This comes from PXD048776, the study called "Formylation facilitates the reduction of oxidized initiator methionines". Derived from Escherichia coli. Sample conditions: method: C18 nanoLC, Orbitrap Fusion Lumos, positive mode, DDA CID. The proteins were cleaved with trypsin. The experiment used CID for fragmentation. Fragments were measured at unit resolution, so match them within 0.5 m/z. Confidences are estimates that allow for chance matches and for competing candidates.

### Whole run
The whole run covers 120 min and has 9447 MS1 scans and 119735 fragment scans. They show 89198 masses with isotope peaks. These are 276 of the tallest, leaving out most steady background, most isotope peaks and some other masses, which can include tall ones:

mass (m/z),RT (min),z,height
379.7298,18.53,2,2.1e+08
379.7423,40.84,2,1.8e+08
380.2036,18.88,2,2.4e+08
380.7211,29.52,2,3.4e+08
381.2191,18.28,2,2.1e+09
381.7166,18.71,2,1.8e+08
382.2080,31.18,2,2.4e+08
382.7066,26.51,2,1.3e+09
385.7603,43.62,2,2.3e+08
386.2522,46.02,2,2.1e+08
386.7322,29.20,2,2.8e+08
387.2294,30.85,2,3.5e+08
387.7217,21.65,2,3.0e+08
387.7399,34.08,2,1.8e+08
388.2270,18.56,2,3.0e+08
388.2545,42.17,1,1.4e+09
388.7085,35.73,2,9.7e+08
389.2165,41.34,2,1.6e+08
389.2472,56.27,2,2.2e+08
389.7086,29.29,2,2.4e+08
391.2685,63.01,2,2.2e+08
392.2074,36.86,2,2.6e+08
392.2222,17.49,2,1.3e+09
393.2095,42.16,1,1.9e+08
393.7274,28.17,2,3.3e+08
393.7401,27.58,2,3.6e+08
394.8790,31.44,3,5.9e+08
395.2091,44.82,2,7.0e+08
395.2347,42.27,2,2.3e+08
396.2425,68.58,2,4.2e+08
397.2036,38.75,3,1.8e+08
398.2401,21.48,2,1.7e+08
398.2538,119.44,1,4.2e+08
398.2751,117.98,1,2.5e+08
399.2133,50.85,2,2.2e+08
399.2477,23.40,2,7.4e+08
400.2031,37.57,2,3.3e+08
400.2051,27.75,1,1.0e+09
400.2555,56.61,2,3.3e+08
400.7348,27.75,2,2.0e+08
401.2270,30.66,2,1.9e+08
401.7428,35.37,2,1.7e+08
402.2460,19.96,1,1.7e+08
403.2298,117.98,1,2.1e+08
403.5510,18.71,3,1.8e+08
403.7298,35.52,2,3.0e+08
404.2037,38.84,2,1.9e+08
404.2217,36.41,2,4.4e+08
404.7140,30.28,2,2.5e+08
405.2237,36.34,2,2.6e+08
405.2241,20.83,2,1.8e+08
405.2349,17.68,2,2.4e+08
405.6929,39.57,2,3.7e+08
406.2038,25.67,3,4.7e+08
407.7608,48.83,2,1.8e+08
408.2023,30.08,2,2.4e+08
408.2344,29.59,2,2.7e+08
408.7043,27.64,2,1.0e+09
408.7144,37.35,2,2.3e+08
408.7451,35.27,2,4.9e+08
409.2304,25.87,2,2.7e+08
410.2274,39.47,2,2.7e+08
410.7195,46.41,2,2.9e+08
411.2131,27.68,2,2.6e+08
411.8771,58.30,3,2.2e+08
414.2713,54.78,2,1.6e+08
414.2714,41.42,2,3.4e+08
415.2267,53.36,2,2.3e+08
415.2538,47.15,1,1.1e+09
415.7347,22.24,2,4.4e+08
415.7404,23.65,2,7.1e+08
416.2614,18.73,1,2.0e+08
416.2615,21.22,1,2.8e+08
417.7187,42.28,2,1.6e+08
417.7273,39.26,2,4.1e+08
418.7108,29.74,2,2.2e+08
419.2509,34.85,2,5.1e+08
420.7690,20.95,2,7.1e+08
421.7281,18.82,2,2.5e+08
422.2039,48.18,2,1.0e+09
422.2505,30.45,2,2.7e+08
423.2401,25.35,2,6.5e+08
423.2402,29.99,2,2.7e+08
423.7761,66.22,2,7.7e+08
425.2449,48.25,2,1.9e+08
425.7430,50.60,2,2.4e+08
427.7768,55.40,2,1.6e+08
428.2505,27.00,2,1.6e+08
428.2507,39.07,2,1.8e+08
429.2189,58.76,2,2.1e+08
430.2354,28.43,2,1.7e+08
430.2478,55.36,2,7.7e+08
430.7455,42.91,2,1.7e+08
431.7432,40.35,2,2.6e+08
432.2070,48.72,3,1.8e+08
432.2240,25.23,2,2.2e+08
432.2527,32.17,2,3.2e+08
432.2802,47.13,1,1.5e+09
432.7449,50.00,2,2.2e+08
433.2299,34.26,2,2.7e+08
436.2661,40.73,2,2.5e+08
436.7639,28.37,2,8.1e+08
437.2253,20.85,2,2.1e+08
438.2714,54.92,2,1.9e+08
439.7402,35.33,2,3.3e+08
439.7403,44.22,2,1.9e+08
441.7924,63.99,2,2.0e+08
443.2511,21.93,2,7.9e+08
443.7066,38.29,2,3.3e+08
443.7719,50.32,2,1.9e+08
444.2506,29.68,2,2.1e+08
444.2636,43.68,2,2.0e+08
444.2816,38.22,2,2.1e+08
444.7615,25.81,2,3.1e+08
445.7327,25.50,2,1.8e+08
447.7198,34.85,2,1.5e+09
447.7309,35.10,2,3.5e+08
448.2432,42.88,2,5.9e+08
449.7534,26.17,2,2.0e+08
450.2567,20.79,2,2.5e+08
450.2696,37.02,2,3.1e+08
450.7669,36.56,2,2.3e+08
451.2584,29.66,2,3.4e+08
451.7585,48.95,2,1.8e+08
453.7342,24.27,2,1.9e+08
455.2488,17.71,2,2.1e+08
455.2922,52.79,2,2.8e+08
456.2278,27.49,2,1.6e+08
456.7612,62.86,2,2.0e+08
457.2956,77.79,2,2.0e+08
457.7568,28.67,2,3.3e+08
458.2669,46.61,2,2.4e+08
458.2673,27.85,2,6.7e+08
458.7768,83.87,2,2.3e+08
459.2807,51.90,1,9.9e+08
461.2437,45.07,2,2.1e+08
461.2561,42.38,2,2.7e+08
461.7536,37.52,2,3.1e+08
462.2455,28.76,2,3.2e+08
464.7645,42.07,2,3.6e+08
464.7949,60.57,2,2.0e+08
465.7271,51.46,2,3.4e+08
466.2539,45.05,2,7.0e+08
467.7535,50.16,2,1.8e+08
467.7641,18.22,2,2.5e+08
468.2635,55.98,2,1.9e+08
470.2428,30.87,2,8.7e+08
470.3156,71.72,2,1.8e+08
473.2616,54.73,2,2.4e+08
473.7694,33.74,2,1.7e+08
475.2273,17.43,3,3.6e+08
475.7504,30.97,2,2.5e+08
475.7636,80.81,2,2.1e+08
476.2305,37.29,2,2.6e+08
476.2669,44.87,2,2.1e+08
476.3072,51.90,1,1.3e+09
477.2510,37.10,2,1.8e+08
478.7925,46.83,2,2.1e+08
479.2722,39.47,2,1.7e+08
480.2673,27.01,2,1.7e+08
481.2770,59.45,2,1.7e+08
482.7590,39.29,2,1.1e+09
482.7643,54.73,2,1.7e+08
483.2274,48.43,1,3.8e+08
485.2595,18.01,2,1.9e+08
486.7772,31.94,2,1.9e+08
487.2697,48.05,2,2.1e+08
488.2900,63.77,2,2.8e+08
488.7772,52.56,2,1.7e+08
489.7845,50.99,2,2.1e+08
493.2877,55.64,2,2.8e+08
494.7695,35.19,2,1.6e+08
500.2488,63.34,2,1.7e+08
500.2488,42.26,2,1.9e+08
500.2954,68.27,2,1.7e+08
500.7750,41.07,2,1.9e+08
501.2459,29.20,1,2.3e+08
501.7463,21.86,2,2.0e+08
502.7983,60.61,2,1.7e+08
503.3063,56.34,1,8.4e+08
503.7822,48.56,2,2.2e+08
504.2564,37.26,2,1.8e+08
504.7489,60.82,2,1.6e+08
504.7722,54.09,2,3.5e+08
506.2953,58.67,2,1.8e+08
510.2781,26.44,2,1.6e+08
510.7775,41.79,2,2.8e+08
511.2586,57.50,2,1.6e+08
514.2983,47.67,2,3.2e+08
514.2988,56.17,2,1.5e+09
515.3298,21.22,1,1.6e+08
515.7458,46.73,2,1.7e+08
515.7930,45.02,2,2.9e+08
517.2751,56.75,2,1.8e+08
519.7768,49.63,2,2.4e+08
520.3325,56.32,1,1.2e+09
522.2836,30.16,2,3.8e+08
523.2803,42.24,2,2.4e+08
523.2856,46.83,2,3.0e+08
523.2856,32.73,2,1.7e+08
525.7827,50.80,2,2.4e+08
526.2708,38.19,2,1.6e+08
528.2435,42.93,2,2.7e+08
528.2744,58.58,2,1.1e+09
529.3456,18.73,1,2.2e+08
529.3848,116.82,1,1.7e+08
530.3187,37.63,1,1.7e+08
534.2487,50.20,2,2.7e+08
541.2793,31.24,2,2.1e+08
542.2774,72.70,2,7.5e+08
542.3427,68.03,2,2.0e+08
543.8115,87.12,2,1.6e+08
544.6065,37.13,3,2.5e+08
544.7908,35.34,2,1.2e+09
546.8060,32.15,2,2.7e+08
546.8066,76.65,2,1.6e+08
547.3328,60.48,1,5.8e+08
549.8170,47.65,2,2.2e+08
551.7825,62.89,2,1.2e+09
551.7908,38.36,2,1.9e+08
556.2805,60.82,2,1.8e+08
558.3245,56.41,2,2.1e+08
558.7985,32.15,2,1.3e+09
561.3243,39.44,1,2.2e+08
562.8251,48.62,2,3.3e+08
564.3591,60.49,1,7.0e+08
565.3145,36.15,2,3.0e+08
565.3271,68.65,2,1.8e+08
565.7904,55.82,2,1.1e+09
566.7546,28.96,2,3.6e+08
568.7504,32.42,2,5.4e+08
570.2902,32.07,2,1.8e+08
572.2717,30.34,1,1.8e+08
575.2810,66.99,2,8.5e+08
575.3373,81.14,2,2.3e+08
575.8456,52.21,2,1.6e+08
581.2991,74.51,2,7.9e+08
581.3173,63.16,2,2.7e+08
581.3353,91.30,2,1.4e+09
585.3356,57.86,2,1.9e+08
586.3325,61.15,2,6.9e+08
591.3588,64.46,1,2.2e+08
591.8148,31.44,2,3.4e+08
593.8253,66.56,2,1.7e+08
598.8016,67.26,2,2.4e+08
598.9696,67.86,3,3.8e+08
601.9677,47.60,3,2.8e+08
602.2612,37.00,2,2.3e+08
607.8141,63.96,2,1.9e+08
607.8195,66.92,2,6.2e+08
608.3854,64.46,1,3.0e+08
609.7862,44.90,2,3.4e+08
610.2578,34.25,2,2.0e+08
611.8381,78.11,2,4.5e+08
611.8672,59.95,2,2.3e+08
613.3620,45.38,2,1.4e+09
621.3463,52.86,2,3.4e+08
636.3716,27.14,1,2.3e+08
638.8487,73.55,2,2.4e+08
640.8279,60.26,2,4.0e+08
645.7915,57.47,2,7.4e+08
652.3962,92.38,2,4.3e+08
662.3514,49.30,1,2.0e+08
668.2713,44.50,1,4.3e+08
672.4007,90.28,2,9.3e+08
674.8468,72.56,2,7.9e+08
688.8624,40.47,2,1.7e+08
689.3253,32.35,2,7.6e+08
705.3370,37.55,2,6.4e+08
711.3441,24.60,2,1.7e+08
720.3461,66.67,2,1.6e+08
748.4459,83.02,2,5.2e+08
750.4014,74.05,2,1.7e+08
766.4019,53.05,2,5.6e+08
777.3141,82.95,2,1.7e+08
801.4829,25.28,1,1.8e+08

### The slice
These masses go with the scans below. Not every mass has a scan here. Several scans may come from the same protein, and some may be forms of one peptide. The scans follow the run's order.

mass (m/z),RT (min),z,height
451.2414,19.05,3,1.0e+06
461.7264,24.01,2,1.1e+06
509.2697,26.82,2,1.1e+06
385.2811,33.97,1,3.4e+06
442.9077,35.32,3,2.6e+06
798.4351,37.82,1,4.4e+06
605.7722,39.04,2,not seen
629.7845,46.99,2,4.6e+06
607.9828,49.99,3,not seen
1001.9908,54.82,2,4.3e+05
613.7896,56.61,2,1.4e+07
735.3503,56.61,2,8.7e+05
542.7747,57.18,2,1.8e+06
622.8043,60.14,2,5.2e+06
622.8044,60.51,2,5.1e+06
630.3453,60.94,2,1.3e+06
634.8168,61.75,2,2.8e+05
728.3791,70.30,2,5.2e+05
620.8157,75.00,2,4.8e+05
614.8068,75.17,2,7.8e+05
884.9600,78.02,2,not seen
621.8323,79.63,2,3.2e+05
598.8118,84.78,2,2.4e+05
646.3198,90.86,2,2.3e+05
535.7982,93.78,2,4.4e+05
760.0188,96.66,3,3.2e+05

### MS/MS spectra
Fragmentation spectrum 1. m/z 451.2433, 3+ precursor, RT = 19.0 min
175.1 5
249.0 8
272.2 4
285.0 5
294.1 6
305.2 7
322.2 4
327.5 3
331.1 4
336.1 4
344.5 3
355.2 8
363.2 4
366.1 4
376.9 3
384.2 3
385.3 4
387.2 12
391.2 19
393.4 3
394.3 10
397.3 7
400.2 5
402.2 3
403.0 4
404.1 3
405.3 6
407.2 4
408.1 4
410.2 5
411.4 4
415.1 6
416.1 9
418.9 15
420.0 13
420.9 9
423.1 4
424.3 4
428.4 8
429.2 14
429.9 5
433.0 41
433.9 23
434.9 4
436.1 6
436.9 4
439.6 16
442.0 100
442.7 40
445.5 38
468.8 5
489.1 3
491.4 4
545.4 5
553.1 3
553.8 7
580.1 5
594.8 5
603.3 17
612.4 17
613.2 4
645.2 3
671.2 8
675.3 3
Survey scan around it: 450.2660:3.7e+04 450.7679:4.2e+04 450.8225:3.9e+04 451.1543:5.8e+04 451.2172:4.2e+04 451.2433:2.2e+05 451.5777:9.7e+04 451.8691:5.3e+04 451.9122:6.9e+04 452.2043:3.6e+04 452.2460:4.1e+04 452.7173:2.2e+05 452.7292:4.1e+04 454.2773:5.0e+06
Peak assignments: 445.5 prec-H2O^3, 391.2 b6-H2O^2, 603.3 b10^2 or y10-H2O^2, 612.4 y10^2, 429.2 b7^2, 671.2 b5
Assignment: KLEM(diox)HQGHLVK
Confidence in the match: probable
Source protein: ATP-dependent protease subunit HslV (hslV, P0A7C0)

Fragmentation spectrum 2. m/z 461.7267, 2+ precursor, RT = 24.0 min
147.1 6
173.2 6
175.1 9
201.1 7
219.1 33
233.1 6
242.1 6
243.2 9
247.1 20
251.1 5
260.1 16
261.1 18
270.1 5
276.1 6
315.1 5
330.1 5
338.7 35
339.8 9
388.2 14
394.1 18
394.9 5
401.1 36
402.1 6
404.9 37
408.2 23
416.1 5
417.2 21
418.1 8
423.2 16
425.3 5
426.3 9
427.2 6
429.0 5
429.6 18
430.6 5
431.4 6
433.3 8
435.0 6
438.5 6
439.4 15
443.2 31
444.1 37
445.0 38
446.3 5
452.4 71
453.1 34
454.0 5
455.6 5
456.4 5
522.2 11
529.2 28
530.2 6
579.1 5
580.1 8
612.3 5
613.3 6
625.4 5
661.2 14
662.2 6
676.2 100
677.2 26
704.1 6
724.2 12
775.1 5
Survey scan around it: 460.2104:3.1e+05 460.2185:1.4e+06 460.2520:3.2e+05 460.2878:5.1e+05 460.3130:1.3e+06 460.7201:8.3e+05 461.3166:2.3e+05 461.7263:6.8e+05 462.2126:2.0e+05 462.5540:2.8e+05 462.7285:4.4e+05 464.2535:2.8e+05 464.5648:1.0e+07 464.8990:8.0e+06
Peak assignments: 676.2 y5, 452.4 prec-H2O^2, 401.1 y3, 338.7 y5^2, 219.1 a2, 529.2 y4, 677.2 y5 iso1, 247.1 b2, 394.1 b3, 388.2 y6^2, 522.2 b4, 175.1 y1, 530.2 y4 iso1, 402.1 y3 iso1, 394.9 b3 iso1
Assignment: FVM(ox)QPER
Confidence in the match: confident
Source protein: D-malate dehydrogenase [decarboxylating] (dmlA, P76251)

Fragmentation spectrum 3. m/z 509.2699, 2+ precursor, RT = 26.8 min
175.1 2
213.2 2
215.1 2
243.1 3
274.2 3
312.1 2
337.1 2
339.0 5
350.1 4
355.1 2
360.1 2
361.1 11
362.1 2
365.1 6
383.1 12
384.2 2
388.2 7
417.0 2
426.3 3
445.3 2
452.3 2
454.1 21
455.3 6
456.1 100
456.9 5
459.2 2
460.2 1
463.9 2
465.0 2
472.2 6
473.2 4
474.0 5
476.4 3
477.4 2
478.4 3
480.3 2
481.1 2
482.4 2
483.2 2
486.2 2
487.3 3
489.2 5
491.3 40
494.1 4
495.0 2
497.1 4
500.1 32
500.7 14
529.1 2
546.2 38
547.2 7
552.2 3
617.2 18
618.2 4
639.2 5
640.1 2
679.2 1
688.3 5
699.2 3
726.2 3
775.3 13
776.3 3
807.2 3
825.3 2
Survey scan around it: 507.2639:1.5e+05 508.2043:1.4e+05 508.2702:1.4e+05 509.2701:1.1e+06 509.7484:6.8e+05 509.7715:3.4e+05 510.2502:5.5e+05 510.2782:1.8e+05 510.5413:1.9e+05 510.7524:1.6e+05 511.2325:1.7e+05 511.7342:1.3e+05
Peak assignments: 546.2 y5, 500.1 prec-H2O^2, 454.1 b5-H2O, 617.2 y6, 775.3 y8, 383.1 b4-H2O, 361.1 y3, 547.2 y5 iso1, 388.2 y8^2, 688.3 y7, 639.2 b7-H2O, 489.2 y4, 618.2 y6 iso1, 776.3 y8 iso1, 243.1 b2, 726.2 b8-H2O, 312.1 b3-H2O, 175.1 y1, 215.1 a2, 384.2 b4-H2O iso1, 362.1 y3 iso1, 640.1 b7-H2O iso1
Assignment: ELSAAGQSVR
Confidence in the match: confident
Source protein: Uncharacterized protein YjeI (yjeI, P0AF70)

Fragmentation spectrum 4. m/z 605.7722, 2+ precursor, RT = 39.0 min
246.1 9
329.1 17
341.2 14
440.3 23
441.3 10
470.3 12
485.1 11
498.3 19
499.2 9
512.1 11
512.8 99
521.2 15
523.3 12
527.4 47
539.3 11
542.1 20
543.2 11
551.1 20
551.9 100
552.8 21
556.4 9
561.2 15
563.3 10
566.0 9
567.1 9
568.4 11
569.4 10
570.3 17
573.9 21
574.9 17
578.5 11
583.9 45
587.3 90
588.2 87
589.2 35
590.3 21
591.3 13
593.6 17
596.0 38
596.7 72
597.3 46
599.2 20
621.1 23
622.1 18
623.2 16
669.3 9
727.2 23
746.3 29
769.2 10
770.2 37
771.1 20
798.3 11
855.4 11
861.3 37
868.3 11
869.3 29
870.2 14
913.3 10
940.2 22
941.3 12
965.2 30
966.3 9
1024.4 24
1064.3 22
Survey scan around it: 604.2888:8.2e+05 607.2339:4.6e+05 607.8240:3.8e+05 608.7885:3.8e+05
Peak assignments: 512.8 y8^2, 596.7 prec-H2O^2, 861.3 y7, 965.2 b8, 746.3 y6, 1024.4 y8, 1064.3 b9, 599.2 y5, 512.1 y4, 966.3 b8 iso1, 246.1 y2
Assignment: GEYDFSHEVK
Confidence in the match: confident
Source protein: D-2-hydroxyglutarate dehydrogenase (ydiJ, P77748)

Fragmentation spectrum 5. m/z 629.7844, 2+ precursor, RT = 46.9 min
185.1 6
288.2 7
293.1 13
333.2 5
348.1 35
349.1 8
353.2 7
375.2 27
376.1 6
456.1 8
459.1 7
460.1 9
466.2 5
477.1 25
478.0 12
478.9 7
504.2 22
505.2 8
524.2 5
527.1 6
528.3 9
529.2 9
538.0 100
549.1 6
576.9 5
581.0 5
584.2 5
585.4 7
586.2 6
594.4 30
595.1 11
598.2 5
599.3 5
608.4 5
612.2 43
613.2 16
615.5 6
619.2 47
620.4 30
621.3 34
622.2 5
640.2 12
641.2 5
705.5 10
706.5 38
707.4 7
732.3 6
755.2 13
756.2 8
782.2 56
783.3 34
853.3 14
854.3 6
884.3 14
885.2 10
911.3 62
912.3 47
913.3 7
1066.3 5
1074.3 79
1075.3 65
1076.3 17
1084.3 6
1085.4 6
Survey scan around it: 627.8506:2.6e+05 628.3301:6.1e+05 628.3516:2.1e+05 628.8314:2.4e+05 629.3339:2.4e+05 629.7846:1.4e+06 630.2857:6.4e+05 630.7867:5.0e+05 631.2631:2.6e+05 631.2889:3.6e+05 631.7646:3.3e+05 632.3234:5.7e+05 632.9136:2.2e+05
Peak assignments: 538.0 y8^2, 1074.3 y8, 1075.3 y8 iso1, 911.3 y7, 782.2 y6, 619.2 y5, 348.1 b3, 783.3 y6 iso1, 594.4 y9^2, 375.2 y3, 477.1 b4, 504.2 y4, 884.3 b7, 755.2 b6, 640.2 b5, 885.2 b7 iso1, 460.1 b4-NH3, 756.2 b6 iso1, 456.1 y7^2, 505.2 y4 iso1, 459.1 b4-H2O, 288.2 y2, 376.1 y3 iso1, 1084.3 b9, 185.1 b2, 641.2 b5 iso1, 1066.3 b9-H2O
Assignment: ALM(diox)EYDESLR
Confidence in the match: probable
Source protein: Small ribosomal subunit protein uS9 (rpsI, P0A7X5)

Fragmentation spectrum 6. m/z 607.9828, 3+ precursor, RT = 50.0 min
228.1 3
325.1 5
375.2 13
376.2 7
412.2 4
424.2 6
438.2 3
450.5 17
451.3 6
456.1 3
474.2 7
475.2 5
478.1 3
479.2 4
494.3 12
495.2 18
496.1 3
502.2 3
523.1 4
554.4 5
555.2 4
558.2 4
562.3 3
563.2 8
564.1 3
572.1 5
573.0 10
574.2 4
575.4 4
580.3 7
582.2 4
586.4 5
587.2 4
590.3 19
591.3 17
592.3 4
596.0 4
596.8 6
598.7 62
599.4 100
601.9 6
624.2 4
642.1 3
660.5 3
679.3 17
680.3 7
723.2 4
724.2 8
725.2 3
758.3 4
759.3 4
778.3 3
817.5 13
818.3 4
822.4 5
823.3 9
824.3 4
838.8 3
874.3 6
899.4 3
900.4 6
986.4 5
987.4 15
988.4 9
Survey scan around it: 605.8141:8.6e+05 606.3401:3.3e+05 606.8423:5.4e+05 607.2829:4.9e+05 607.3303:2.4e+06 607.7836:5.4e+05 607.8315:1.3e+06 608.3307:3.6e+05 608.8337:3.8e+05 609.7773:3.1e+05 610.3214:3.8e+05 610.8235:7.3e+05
Peak assignments: 679.3 y6, 817.5 y15^2, 563.2 b11-H2O^2, 680.3 y6 iso1, 596.8 y11^2, 502.2 b5
Assignment: STANQKPTESVSLNAFK
Confidence in the match: probable
Source protein: Dipeptide and tripeptide permease A (dtpA, Q8X651)

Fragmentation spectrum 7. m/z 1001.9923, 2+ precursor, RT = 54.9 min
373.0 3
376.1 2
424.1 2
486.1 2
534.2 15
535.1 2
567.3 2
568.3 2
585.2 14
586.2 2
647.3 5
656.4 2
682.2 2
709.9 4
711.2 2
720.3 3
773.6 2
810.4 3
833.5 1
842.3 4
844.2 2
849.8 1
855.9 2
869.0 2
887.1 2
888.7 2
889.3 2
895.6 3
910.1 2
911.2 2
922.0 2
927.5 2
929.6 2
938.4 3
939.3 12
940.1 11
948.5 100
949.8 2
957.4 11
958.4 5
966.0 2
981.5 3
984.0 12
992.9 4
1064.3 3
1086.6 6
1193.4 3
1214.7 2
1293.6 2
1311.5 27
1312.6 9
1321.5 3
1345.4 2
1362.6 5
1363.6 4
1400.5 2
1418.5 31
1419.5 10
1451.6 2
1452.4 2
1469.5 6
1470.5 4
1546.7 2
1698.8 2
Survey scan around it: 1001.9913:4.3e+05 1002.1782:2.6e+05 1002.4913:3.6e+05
Peak assignments: none made
Assignment: unknown

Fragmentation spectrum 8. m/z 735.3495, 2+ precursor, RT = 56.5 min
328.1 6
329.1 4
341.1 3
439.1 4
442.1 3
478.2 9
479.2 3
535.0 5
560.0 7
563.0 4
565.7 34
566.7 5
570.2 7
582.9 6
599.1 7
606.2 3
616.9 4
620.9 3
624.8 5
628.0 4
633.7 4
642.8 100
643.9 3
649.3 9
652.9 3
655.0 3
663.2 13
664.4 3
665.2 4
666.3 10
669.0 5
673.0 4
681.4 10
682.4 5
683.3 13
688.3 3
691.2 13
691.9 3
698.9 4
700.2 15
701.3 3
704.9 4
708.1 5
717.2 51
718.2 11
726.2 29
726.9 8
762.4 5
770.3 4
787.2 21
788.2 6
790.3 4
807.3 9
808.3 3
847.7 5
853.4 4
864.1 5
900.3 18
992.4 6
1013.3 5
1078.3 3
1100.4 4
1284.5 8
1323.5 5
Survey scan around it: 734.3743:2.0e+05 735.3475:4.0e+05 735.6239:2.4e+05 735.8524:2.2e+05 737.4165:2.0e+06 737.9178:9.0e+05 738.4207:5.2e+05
Peak assignments: 642.8 y11^2, 726.2 prec-H2O^2, 787.2 y6, 900.3 y7, 700.2 y5, 683.3 b7, 691.2 y12-H2O^2 or y12-NH3^2, 666.3 b7-NH3, 1284.5 y11, 599.1 y4, 570.2 b6, 788.2 y6 iso1, 1323.5 b12, 665.2 b7-H2O, 770.3 b8, 1100.4 y9, 853.4 b9-H2O, 701.3 y5 iso1
Assignment: ANPSSLLSTC(cam)YEK
Confidence in the match: confident
Source protein: Dipeptide and tripeptide permease A (dtpA, Q8X651)

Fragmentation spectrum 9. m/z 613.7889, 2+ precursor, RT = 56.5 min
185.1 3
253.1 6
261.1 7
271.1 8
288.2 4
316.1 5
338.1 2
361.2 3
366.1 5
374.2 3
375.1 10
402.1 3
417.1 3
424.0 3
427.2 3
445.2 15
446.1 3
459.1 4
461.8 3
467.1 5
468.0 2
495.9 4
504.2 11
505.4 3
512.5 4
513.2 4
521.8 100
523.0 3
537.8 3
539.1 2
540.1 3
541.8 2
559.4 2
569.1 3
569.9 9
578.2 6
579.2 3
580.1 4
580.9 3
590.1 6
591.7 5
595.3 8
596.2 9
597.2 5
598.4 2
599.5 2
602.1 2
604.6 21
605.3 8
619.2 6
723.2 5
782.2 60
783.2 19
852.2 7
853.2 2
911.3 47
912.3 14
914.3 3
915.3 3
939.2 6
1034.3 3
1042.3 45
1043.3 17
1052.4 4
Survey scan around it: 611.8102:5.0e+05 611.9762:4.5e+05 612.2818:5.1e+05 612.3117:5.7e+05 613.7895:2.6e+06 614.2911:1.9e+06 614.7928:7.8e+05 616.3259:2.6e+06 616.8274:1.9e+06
Compared with scan 5, this peptide measures about 31.99 Da lighter. Shared peaks include that scan's b2, y3, y4, y5, y6 and y7. Moved by the same mass: that scan's b3 to 316.1, b4 to 445.2, b6 to 723.2, b7 to 852.2, b9 to 1052.4.
Peak assignments: 521.8 y8^2, 782.2 y6, 911.3 y7, 1042.3 y8, 604.6 prec-H2O^2, 783.2 y6 iso1, 1043.3 y8 iso1, 445.2 b4, 912.3 y7 iso1, 504.2 y4, 375.1 y3, 271.1 y2-NH3, 852.2 b7, 619.2 y5, 578.2 y9^2, 590.1 b5-H2O, 939.2 b8, 316.1 b3, 723.2 b6, 1052.4 b9, 580.1 a5, 427.2 b4-H2O, 505.4 y4 iso1, 417.1 a4, 185.1 b2, 1034.3 b9-H2O, 446.1 b4 iso1, 853.2 b7 iso1
Assignment: ALMEYDESLR
Confidence in the match: confident
Source protein: Small ribosomal subunit protein uS9 (rpsI, P0A7X5)

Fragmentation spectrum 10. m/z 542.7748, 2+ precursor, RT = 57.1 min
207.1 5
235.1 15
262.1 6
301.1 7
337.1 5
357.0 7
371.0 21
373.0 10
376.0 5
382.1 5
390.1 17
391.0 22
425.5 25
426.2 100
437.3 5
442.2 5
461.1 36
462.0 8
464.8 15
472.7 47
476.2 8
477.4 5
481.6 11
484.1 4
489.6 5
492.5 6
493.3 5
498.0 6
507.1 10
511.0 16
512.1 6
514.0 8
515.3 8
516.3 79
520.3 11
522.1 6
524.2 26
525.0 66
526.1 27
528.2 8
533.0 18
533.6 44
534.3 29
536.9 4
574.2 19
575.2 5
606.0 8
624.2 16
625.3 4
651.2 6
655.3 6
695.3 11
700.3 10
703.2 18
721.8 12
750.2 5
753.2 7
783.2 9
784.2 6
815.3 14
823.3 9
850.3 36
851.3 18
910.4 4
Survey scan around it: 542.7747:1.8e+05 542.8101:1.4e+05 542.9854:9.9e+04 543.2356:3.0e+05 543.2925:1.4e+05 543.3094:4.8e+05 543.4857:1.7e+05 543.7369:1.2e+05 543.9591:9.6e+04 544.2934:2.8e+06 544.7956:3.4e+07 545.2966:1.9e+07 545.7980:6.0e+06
Peak assignments: 533.6 prec-H2O^2, 461.1 y4, 850.3 y7, 425.5 y7^2, 574.2 y5, 703.2 y6, 851.3 y7 iso1, 390.1 y3, 511.0 b4, 624.2 b5, 235.1 b2, 695.3 b6, 823.3 b7, 462.0 y4 iso1, 262.1 y2, 512.1 b4 iso1, 207.1 a2, 575.2 y5 iso1, 382.1 b3, 625.3 b5 iso1, 910.4 b8
Assignment: YAFELAQSR
Confidence in the match: confident
Source protein: D-malate dehydrogenase [decarboxylating] (dmlA, P76251)

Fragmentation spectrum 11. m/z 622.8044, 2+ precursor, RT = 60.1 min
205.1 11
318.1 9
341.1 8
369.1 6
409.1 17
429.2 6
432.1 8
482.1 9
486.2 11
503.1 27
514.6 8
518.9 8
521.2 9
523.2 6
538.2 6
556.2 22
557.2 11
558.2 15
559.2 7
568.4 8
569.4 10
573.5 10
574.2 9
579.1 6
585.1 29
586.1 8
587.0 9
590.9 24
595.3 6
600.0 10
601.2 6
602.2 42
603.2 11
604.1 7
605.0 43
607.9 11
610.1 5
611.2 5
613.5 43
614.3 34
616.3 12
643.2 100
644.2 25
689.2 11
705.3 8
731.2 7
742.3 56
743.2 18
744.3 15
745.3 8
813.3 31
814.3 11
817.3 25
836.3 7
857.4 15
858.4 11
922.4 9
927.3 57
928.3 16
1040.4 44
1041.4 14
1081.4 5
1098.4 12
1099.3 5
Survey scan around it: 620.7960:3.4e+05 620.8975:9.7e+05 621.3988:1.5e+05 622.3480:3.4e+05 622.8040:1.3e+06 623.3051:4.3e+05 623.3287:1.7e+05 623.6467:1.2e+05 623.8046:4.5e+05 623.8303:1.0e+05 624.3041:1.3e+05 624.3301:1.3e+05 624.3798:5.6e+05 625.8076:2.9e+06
Peak assignments: 643.2 y5, 927.3 y8, 742.3 y6, 1040.4 y9, 613.5 prec-H2O^2, 602.2 b6, 813.3 y7, 585.1 b6-NH3, 503.1 b5, 644.2 y5 iso1, 556.2 y4, 743.2 y6 iso1, 409.1 y3, 928.3 y8 iso1, 1041.4 y9 iso1, 1098.4 b10, 689.2 b7, 603.2 b6 iso1, 557.2 y4 iso1, 205.1 b2, 814.3 y7 iso1, 574.2 a6, 318.1 b3, 586.1 b6-NH3 iso1, 432.1 b4, 836.3 b8, 538.2 y4-H2O, 1099.3 b10 iso1, 1081.4 b10-NH3
Assignment: GM(ox)INAVSFM(diox)VK
Confidence in the match: probable
Source protein: Large ribosomal subunit protein uL30 (rpmD, P0AG53)

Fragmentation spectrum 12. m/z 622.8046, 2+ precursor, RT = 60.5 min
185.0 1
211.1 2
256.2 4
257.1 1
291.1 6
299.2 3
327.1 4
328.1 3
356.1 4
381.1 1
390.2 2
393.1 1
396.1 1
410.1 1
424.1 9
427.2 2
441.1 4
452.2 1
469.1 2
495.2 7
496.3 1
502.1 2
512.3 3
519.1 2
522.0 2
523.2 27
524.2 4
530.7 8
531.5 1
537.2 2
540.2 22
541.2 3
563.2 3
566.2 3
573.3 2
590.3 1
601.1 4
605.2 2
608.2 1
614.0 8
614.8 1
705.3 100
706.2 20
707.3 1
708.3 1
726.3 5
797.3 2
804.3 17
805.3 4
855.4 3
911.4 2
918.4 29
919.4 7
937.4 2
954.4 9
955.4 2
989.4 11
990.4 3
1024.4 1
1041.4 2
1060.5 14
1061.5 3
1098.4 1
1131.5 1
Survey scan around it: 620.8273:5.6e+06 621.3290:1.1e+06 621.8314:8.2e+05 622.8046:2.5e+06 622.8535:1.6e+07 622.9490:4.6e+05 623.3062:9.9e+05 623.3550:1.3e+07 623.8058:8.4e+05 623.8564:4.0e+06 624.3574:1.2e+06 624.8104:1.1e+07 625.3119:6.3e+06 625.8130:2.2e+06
Peak assignments: 705.3 b7, 523.2 y4-NH3, 540.2 y4, 706.2 b7 iso1, 614.0 prec-H2O^2, 726.3 y6, 601.1 b6-NH3, 524.2 y4-NH3 iso1, 541.2 y4 iso1
Assignment: GM(diox)INAVSFM(ox)VK
Confidence in the match: probable
Source protein: Large ribosomal subunit protein uL30 (rpmD, P0AG53)

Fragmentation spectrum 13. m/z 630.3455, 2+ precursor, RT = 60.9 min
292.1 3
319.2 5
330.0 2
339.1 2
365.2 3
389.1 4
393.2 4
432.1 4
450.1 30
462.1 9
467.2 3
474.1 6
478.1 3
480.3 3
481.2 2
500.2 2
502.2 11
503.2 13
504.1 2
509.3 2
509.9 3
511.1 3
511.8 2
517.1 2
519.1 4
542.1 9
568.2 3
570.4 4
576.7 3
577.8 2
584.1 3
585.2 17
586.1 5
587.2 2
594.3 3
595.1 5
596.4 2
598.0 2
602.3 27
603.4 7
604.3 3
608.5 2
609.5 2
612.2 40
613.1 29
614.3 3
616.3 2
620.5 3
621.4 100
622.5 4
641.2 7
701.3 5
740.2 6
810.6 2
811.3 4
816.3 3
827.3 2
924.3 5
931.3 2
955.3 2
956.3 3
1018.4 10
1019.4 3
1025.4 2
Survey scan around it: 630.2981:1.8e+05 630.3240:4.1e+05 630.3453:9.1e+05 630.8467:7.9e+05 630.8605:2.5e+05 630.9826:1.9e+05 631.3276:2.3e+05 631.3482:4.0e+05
Peak assignments: 621.4 prec-H2O^2, 602.3 y6, 585.2 y6-NH3, 503.2 y5, 1018.4 y10, 542.1 b5-NH3, 641.2 b6-NH3, 603.4 y6 iso1, 740.2 b7-NH3, 319.2 y3, 586.1 y6-NH3 iso1, 924.3 b9-NH3, 701.3 y7, 811.3 b8-NH3, 432.1 y4, 1019.4 y10 iso1, 816.3 y8, 1025.4 b10-NH3, 931.3 y9, 504.1 y5 iso1
Assignment: QISDDVVALTAK
Confidence in the match: confident
Source protein: D-2-hydroxyglutarate dehydrogenase (ydiJ, P77748)

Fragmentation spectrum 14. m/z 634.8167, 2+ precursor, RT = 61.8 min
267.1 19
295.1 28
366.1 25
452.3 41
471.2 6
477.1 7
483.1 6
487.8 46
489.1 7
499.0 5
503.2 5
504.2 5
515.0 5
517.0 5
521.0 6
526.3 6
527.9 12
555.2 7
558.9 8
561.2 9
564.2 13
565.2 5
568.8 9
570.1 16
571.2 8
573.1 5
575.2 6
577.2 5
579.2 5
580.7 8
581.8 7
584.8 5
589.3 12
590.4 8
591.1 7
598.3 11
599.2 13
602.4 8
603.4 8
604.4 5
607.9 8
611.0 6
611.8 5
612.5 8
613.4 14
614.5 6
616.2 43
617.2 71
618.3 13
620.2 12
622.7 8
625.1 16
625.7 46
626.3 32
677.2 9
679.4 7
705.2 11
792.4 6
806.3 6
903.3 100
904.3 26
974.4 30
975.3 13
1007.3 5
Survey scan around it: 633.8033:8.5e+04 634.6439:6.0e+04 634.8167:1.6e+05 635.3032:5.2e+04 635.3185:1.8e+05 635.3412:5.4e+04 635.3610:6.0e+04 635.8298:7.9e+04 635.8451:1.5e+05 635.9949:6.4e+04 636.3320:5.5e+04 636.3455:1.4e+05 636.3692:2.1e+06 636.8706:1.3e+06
Peak assignments: 903.3 y8, 487.8 y9^2, 625.7 prec-H2O^2, 452.3 y8^2, 974.4 y9, 295.1 b2, 904.3 y8 iso1, 366.1 b3, 267.1 a2, 975.3 y9 iso1, 564.2 y5, 705.2 b6, 561.2 y10^2, 677.2 y6, 477.1 y4, 806.3 y7, 792.4 b7, 565.2 y5 iso1
Assignment: FFAPELSTSNR
Confidence in the match: confident
Source protein: D-2-hydroxyglutarate dehydrogenase (ydiJ, P77748)

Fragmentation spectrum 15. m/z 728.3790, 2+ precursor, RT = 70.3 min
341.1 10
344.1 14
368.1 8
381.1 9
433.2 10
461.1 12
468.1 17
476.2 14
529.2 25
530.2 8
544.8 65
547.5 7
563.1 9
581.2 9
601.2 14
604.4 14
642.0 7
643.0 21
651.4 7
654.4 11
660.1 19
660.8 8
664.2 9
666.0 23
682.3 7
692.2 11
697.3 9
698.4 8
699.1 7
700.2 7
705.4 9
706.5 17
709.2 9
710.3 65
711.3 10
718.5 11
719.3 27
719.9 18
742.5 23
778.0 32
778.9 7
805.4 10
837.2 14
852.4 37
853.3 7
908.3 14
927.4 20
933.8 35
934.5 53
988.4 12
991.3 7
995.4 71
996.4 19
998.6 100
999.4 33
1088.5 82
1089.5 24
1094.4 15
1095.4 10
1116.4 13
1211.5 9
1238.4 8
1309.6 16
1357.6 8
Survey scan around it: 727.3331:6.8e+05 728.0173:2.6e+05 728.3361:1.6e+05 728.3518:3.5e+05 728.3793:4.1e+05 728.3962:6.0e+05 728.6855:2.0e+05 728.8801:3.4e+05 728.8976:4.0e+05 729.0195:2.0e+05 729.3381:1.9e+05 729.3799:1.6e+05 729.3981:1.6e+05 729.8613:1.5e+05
Peak assignments: 995.4 y9, 719.3 prec-H2O^2, 996.4 y9 iso1, 468.1 y4, 1309.6 b12, 1094.4 y10, 604.4 y11^2, 601.2 b6-H2O, 837.2 y7, 344.1 b3-H2O, 908.3 y8, 988.4 b9, 461.1 b4, 692.2 y6-NH3, 433.2 a4, 1095.4 y10 iso1, 709.2 y6, 563.1 y5-H2O, 581.2 y5, 381.1 y3, 1238.4 b11
Assignment: FTLVSAQQLSM(diox)AK
Confidence in the match: probable
Source protein: Penicillin-binding protein activator LpoB (lpoB, P0AB39)

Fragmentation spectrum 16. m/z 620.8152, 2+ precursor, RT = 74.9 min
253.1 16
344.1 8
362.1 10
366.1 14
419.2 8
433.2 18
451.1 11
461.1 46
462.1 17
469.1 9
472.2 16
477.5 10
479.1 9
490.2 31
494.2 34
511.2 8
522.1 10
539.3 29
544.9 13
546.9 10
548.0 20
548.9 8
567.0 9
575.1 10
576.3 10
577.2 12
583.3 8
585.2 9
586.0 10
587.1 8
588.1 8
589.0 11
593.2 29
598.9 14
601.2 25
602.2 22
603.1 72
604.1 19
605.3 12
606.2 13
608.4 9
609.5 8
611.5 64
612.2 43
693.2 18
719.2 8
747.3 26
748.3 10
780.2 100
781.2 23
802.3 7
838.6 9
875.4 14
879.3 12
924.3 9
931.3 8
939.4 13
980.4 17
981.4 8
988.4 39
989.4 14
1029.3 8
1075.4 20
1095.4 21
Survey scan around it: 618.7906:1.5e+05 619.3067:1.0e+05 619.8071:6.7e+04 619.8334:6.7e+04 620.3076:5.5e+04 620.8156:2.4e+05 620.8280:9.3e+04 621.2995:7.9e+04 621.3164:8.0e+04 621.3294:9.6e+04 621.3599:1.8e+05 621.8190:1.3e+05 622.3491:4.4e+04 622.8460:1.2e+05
Against scan 15, the neutral mass is about 215.13 Da lighter. Shared peaks include that scan's b4 and b9. Moved by the same mass: scan 15's y4 to 253.1 (y2 here), y5 to 366.1 (y3 here), y6 to 494.2 (y4 here), y8 to 693.2 (y6 here), y9 to 780.2 (y7 here).
Peak assignments: 780.2 y7, 611.5 prec-H2O^2, 461.1 b4, 988.4 b9, 494.2 y4, 747.3 b7, 601.2 b6-H2O, 781.2 y7 iso1, 1075.4 b10, 433.2 a4, 693.2 y6, 462.1 b4 iso1, 253.1 y2, 366.1 y3, 875.4 b8, 989.4 b9 iso1, 879.3 y8, 362.1 b3, 748.3 b7 iso1, 344.1 b3-H2O, 719.2 a7
Assignment: FTLVSAQQLSM(ox)
Confidence in the match: confident
Source protein: Penicillin-binding protein activator LpoB (lpoB, P0AB39)

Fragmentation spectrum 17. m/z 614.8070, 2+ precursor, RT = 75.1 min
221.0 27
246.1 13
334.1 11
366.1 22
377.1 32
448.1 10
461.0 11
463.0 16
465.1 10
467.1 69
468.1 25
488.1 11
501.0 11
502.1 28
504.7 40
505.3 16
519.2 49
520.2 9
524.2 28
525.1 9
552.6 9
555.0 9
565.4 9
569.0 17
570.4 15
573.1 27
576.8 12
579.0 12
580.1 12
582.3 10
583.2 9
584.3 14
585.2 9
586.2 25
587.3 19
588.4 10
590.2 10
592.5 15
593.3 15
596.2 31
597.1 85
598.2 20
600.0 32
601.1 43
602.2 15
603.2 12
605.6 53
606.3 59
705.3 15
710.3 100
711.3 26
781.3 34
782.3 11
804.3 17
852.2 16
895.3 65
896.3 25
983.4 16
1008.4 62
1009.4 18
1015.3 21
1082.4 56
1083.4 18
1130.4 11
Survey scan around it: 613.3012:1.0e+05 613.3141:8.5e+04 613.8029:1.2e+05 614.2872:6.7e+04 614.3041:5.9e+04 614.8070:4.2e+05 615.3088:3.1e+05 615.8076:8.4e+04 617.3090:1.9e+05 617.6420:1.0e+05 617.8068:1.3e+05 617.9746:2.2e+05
Against scan 12, this peptide measures about 16.00 Da lighter. The peaks in common include scan 12's b7. Shifted by that mass: scan 12's y4 to 524.2, y6 to 710.3.
Peak assignments: 710.3 y6, 895.3 y8, 1008.4 y9, 1082.4 b10, 605.6 prec-H2O^2, 519.2 b5, 504.7 y9^2, 781.3 y7, 377.1 y3, 502.1 b5-NH3, 524.2 y4, 221.0 b2, 711.3 y6 iso1, 896.3 y8 iso1, 1083.4 b10 iso1, 1009.4 y9 iso1, 852.2 b8, 983.4 b9, 705.3 b7, 246.1 y2, 782.3 y7 iso1, 334.1 b3, 448.1 b4, 520.2 b5 iso1, 525.1 y4 iso1
Assignment: GM(diox)INAVSFMVK
Confidence in the match: probable
Source protein: Large ribosomal subunit protein uL30 (rpmD, P0AG53)

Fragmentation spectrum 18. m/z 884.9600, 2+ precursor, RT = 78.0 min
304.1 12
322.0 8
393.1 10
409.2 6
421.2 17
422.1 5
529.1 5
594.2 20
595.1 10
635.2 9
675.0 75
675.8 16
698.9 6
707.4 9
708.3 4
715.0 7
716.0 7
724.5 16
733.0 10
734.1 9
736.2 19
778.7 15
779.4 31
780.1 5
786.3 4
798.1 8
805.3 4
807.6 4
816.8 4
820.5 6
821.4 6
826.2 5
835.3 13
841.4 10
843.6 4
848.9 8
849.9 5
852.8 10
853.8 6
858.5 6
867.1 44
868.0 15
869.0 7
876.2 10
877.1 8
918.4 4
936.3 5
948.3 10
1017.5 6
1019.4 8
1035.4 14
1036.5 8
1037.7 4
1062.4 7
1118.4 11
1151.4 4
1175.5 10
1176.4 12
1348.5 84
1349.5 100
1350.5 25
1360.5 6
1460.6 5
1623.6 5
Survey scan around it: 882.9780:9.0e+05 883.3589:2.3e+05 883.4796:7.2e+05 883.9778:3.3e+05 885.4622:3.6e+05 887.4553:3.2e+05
Peak assignments: 1348.5 y12, 675.0 y12^2, 594.2 y5, 421.2 b4, 724.5 y13^2, 1035.4 y9, 304.1 b3-H2O, 1175.5 b11, 948.3 y8, 595.1 y5 iso1, 841.4 y15^2, 393.1 a4, 707.4 y6, 322.0 b3, 1036.5 y9 iso1, 798.1 y14^2, 1062.4 b10, 820.5 y7, 1017.5 y9-H2O, 409.2 y3, 1360.5 b13, 422.1 b4 iso1, 708.3 y6 iso1
Assignment: SSFVPTDSQIIGQVYK
Confidence in the match: confident
Source protein: Uncharacterized protein YjeI (yjeI, P0AF70)

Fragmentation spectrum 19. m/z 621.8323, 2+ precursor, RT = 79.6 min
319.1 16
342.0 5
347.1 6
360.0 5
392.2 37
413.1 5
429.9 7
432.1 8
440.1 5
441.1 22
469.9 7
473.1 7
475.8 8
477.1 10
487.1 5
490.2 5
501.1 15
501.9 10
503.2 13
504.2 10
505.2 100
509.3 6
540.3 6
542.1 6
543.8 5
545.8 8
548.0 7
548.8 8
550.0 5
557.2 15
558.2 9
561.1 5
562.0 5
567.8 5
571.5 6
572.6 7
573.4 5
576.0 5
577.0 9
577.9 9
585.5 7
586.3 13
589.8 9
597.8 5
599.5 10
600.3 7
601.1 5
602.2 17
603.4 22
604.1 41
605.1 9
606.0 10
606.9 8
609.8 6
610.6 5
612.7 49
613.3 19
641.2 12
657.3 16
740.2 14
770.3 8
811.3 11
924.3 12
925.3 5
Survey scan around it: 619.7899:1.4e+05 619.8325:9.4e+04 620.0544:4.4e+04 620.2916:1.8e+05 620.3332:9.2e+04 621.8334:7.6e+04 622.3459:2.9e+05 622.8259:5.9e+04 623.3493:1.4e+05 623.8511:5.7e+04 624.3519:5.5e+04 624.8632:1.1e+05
Against scan 13, the neutral mass is about 17.03 Da lighter. Recurring here: that scan's y3, y4, y5 and y6.
Peak assignments: 612.7 prec-H2O^2, 602.2 y6, 319.1 y3, 740.2 b7, 503.2 y5, 641.2 b6, 924.3 b9, 811.3 b8, 432.1 y4, 542.1 b5, 925.3 b9 iso1
Assignment: (pyro)-QISDDVVALTAK
Confidence in the match: probable
Source protein: D-2-hydroxyglutarate dehydrogenase (ydiJ, P77748)

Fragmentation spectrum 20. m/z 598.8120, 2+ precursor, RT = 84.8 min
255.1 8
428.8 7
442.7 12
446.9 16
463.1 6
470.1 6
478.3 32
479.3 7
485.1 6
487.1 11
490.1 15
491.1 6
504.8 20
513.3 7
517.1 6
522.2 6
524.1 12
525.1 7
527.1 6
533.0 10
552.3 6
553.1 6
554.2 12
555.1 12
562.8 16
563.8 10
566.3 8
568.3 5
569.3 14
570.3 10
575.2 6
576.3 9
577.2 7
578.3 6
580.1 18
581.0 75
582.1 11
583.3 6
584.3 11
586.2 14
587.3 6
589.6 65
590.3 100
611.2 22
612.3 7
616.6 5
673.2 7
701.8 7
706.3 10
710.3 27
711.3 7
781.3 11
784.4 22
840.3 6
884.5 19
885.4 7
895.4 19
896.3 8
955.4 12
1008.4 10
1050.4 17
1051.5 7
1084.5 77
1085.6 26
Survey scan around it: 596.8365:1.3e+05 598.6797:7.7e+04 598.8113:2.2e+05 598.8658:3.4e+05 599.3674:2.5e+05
Compared with scan 17, this peptide measures about 31.99 Da lighter. Shared peaks include that scan's y4, y6, y7, y8, y9 and y9^2. Shifted by that mass: that scan's b5 to 487.1, b7 to 673.2, b10 to 1050.4.
Peak assignments: 589.6 prec-H2O^2, 710.3 y6, 611.2 y5, 504.8 y9^2, 895.4 y8, 1050.4 b10, 569.3 b6-NH3, 586.2 b6, 524.1 y4, 781.3 y7, 487.1 b5, 1008.4 y9, 896.3 y8 iso1, 711.3 y6 iso1, 1051.5 b10 iso1, 612.3 y5 iso1, 673.2 b7, 470.1 b5-NH3, 587.3 b6 iso1, 568.3 b6-H2O
Assignment: GMINAVSFMVK
Confidence in the match: confident
Source protein: Large ribosomal subunit protein uL30 (rpmD, P0AG53)

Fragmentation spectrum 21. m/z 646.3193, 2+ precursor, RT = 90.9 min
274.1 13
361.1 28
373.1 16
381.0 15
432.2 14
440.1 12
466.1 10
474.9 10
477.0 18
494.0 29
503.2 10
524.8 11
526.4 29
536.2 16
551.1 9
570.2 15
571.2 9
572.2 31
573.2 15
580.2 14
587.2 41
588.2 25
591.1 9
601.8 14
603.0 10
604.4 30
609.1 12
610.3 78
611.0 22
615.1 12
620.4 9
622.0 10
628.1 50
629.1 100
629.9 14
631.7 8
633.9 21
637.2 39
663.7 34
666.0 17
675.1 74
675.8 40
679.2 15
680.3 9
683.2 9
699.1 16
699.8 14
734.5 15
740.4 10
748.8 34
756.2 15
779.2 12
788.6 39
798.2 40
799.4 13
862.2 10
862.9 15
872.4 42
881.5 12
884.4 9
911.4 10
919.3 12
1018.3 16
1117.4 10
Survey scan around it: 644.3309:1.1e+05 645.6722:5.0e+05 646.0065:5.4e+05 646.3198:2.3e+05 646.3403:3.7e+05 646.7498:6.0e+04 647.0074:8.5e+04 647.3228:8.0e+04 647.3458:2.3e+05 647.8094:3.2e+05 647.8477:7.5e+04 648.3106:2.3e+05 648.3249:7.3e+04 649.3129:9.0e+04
Peak assignments: 798.2 y6, 637.2 prec-H2O^2, 494.0 b5, 477.0 b5-NH3, 373.1 y3, 1018.3 b9, 536.2 y4, 756.2 b7, 381.0 b4, 799.4 y6 iso1, 274.1 y2, 919.3 b8, 609.1 b6, 911.4 y7, 1117.4 b10, 683.2 y5
Assignment: (pyro)-QPGDIDFYVVR
Confidence in the match: confident
Source protein: D-malate dehydrogenase [decarboxylating] (dmlA, P76251)

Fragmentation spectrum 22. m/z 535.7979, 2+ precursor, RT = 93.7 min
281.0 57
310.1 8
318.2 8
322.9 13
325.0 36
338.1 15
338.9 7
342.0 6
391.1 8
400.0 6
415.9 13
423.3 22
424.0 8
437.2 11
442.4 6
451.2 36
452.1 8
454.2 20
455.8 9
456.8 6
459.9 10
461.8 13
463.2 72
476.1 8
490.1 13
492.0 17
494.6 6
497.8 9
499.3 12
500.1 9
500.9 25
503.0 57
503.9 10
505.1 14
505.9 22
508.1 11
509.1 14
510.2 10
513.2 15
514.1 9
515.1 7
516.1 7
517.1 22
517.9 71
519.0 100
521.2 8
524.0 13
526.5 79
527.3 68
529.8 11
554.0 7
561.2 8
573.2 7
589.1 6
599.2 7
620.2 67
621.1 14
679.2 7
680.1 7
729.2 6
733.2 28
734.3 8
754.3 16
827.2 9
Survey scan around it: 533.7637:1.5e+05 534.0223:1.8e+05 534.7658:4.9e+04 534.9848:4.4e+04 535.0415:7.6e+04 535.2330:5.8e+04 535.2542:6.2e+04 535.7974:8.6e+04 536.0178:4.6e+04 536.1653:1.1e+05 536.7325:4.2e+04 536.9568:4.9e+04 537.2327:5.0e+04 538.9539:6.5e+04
Peak assignments: 526.5 prec-H2O^2, 620.2 y5, 451.2 b4, 733.2 y6, 338.1 b3, 505.1 y4, 621.1 y5 iso1, 391.1 y3, 452.1 b4 iso1, 310.1 a3, 734.3 y6 iso1
Assignment: (pyro)-QLIIDNFPK
Confidence in the match: probable
Source protein: D-2-hydroxyglutarate dehydrogenase (ydiJ, P77748)

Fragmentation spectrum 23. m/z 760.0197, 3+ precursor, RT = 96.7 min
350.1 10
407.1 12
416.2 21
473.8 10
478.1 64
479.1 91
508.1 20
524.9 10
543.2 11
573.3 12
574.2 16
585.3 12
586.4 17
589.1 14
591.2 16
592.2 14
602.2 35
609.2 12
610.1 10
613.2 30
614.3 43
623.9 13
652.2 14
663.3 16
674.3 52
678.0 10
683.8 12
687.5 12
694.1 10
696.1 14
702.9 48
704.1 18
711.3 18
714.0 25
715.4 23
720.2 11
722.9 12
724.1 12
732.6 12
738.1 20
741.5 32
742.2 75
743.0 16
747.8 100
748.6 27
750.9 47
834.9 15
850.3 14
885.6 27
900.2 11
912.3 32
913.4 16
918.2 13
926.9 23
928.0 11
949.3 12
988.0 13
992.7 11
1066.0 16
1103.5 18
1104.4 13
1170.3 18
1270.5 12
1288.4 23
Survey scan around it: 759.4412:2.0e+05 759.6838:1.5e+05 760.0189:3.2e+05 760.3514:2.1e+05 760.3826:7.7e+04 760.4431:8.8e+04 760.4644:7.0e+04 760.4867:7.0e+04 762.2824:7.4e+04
Peak assignments: none made
Assignment: unassigned

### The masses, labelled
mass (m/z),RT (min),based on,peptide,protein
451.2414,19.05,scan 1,KLEM(diox)HQGHLVK,hslV
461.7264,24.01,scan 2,FVM(ox)QPER,dmlA
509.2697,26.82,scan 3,ELSAAGQSVR,yjeI
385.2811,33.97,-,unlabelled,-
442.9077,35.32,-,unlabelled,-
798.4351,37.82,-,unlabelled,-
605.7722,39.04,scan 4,GEYDFSHEVK,ydiJ
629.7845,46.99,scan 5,ALM(diox)EYDESLR,rpsI
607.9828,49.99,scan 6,STANQKPTESVSLNAFK,dtpA
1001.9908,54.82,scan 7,unlabelled,-
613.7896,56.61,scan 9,ALMEYDESLR,rpsI
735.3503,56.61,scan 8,ANPSSLLSTC(cam)YEK,dtpA
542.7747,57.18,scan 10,YAFELAQSR,dmlA
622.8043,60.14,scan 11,GM(ox)INAVSFM(diox)VK,rpmD
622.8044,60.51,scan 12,GM(diox)INAVSFM(ox)VK,rpmD
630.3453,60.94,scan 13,QISDDVVALTAK,ydiJ
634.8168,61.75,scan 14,FFAPELSTSNR,ydiJ
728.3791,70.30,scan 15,FTLVSAQQLSM(diox)AK,lpoB
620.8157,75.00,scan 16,FTLVSAQQLSM(ox),lpoB
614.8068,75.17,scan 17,GM(diox)INAVSFMVK,rpmD
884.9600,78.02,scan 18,SSFVPTDSQIIGQVYK,yjeI
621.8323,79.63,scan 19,(pyro)-QISDDVVALTAK,ydiJ
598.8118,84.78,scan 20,GMINAVSFMVK,rpmD
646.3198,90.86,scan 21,(pyro)-QPGDIDFYVVR,dmlA
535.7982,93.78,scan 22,(pyro)-QLIIDNFPK,ydiJ
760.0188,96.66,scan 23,unlabelled,-

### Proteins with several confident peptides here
- Scans 2, 10 and 21: 3 peptides of D-malate dehydrogenase [decarboxylating] (dmlA, P76251). These scans cover residues 123-133, 173-181 and 230-236 of its 361 residues.
- Scans 3 and 18: 2 peptides of Uncharacterized protein YjeI (yjeI, P0AF70). These scans cover residues 24-33 and 99-114 of its 117 residues.
- Scans 4, 13, 14, 19 and 22: 4 peptides of D-2-hydroxyglutarate dehydrogenase (ydiJ, P77748). These scans cover residues 141-151, 226-234, 480-491 and 658-667 of its 1018 residues.
- Scans 6 and 8: 2 peptides of Dipeptide and tripeptide permease A (dtpA, Q8X651). These scans cover residues 2-18 and 131-143 of its 500 residues.
- Scans 15 and 16: 2 peptides of Penicillin-binding protein activator LpoB (lpoB, P0AB39). These scans cover residues 135-147 of its 213 residues.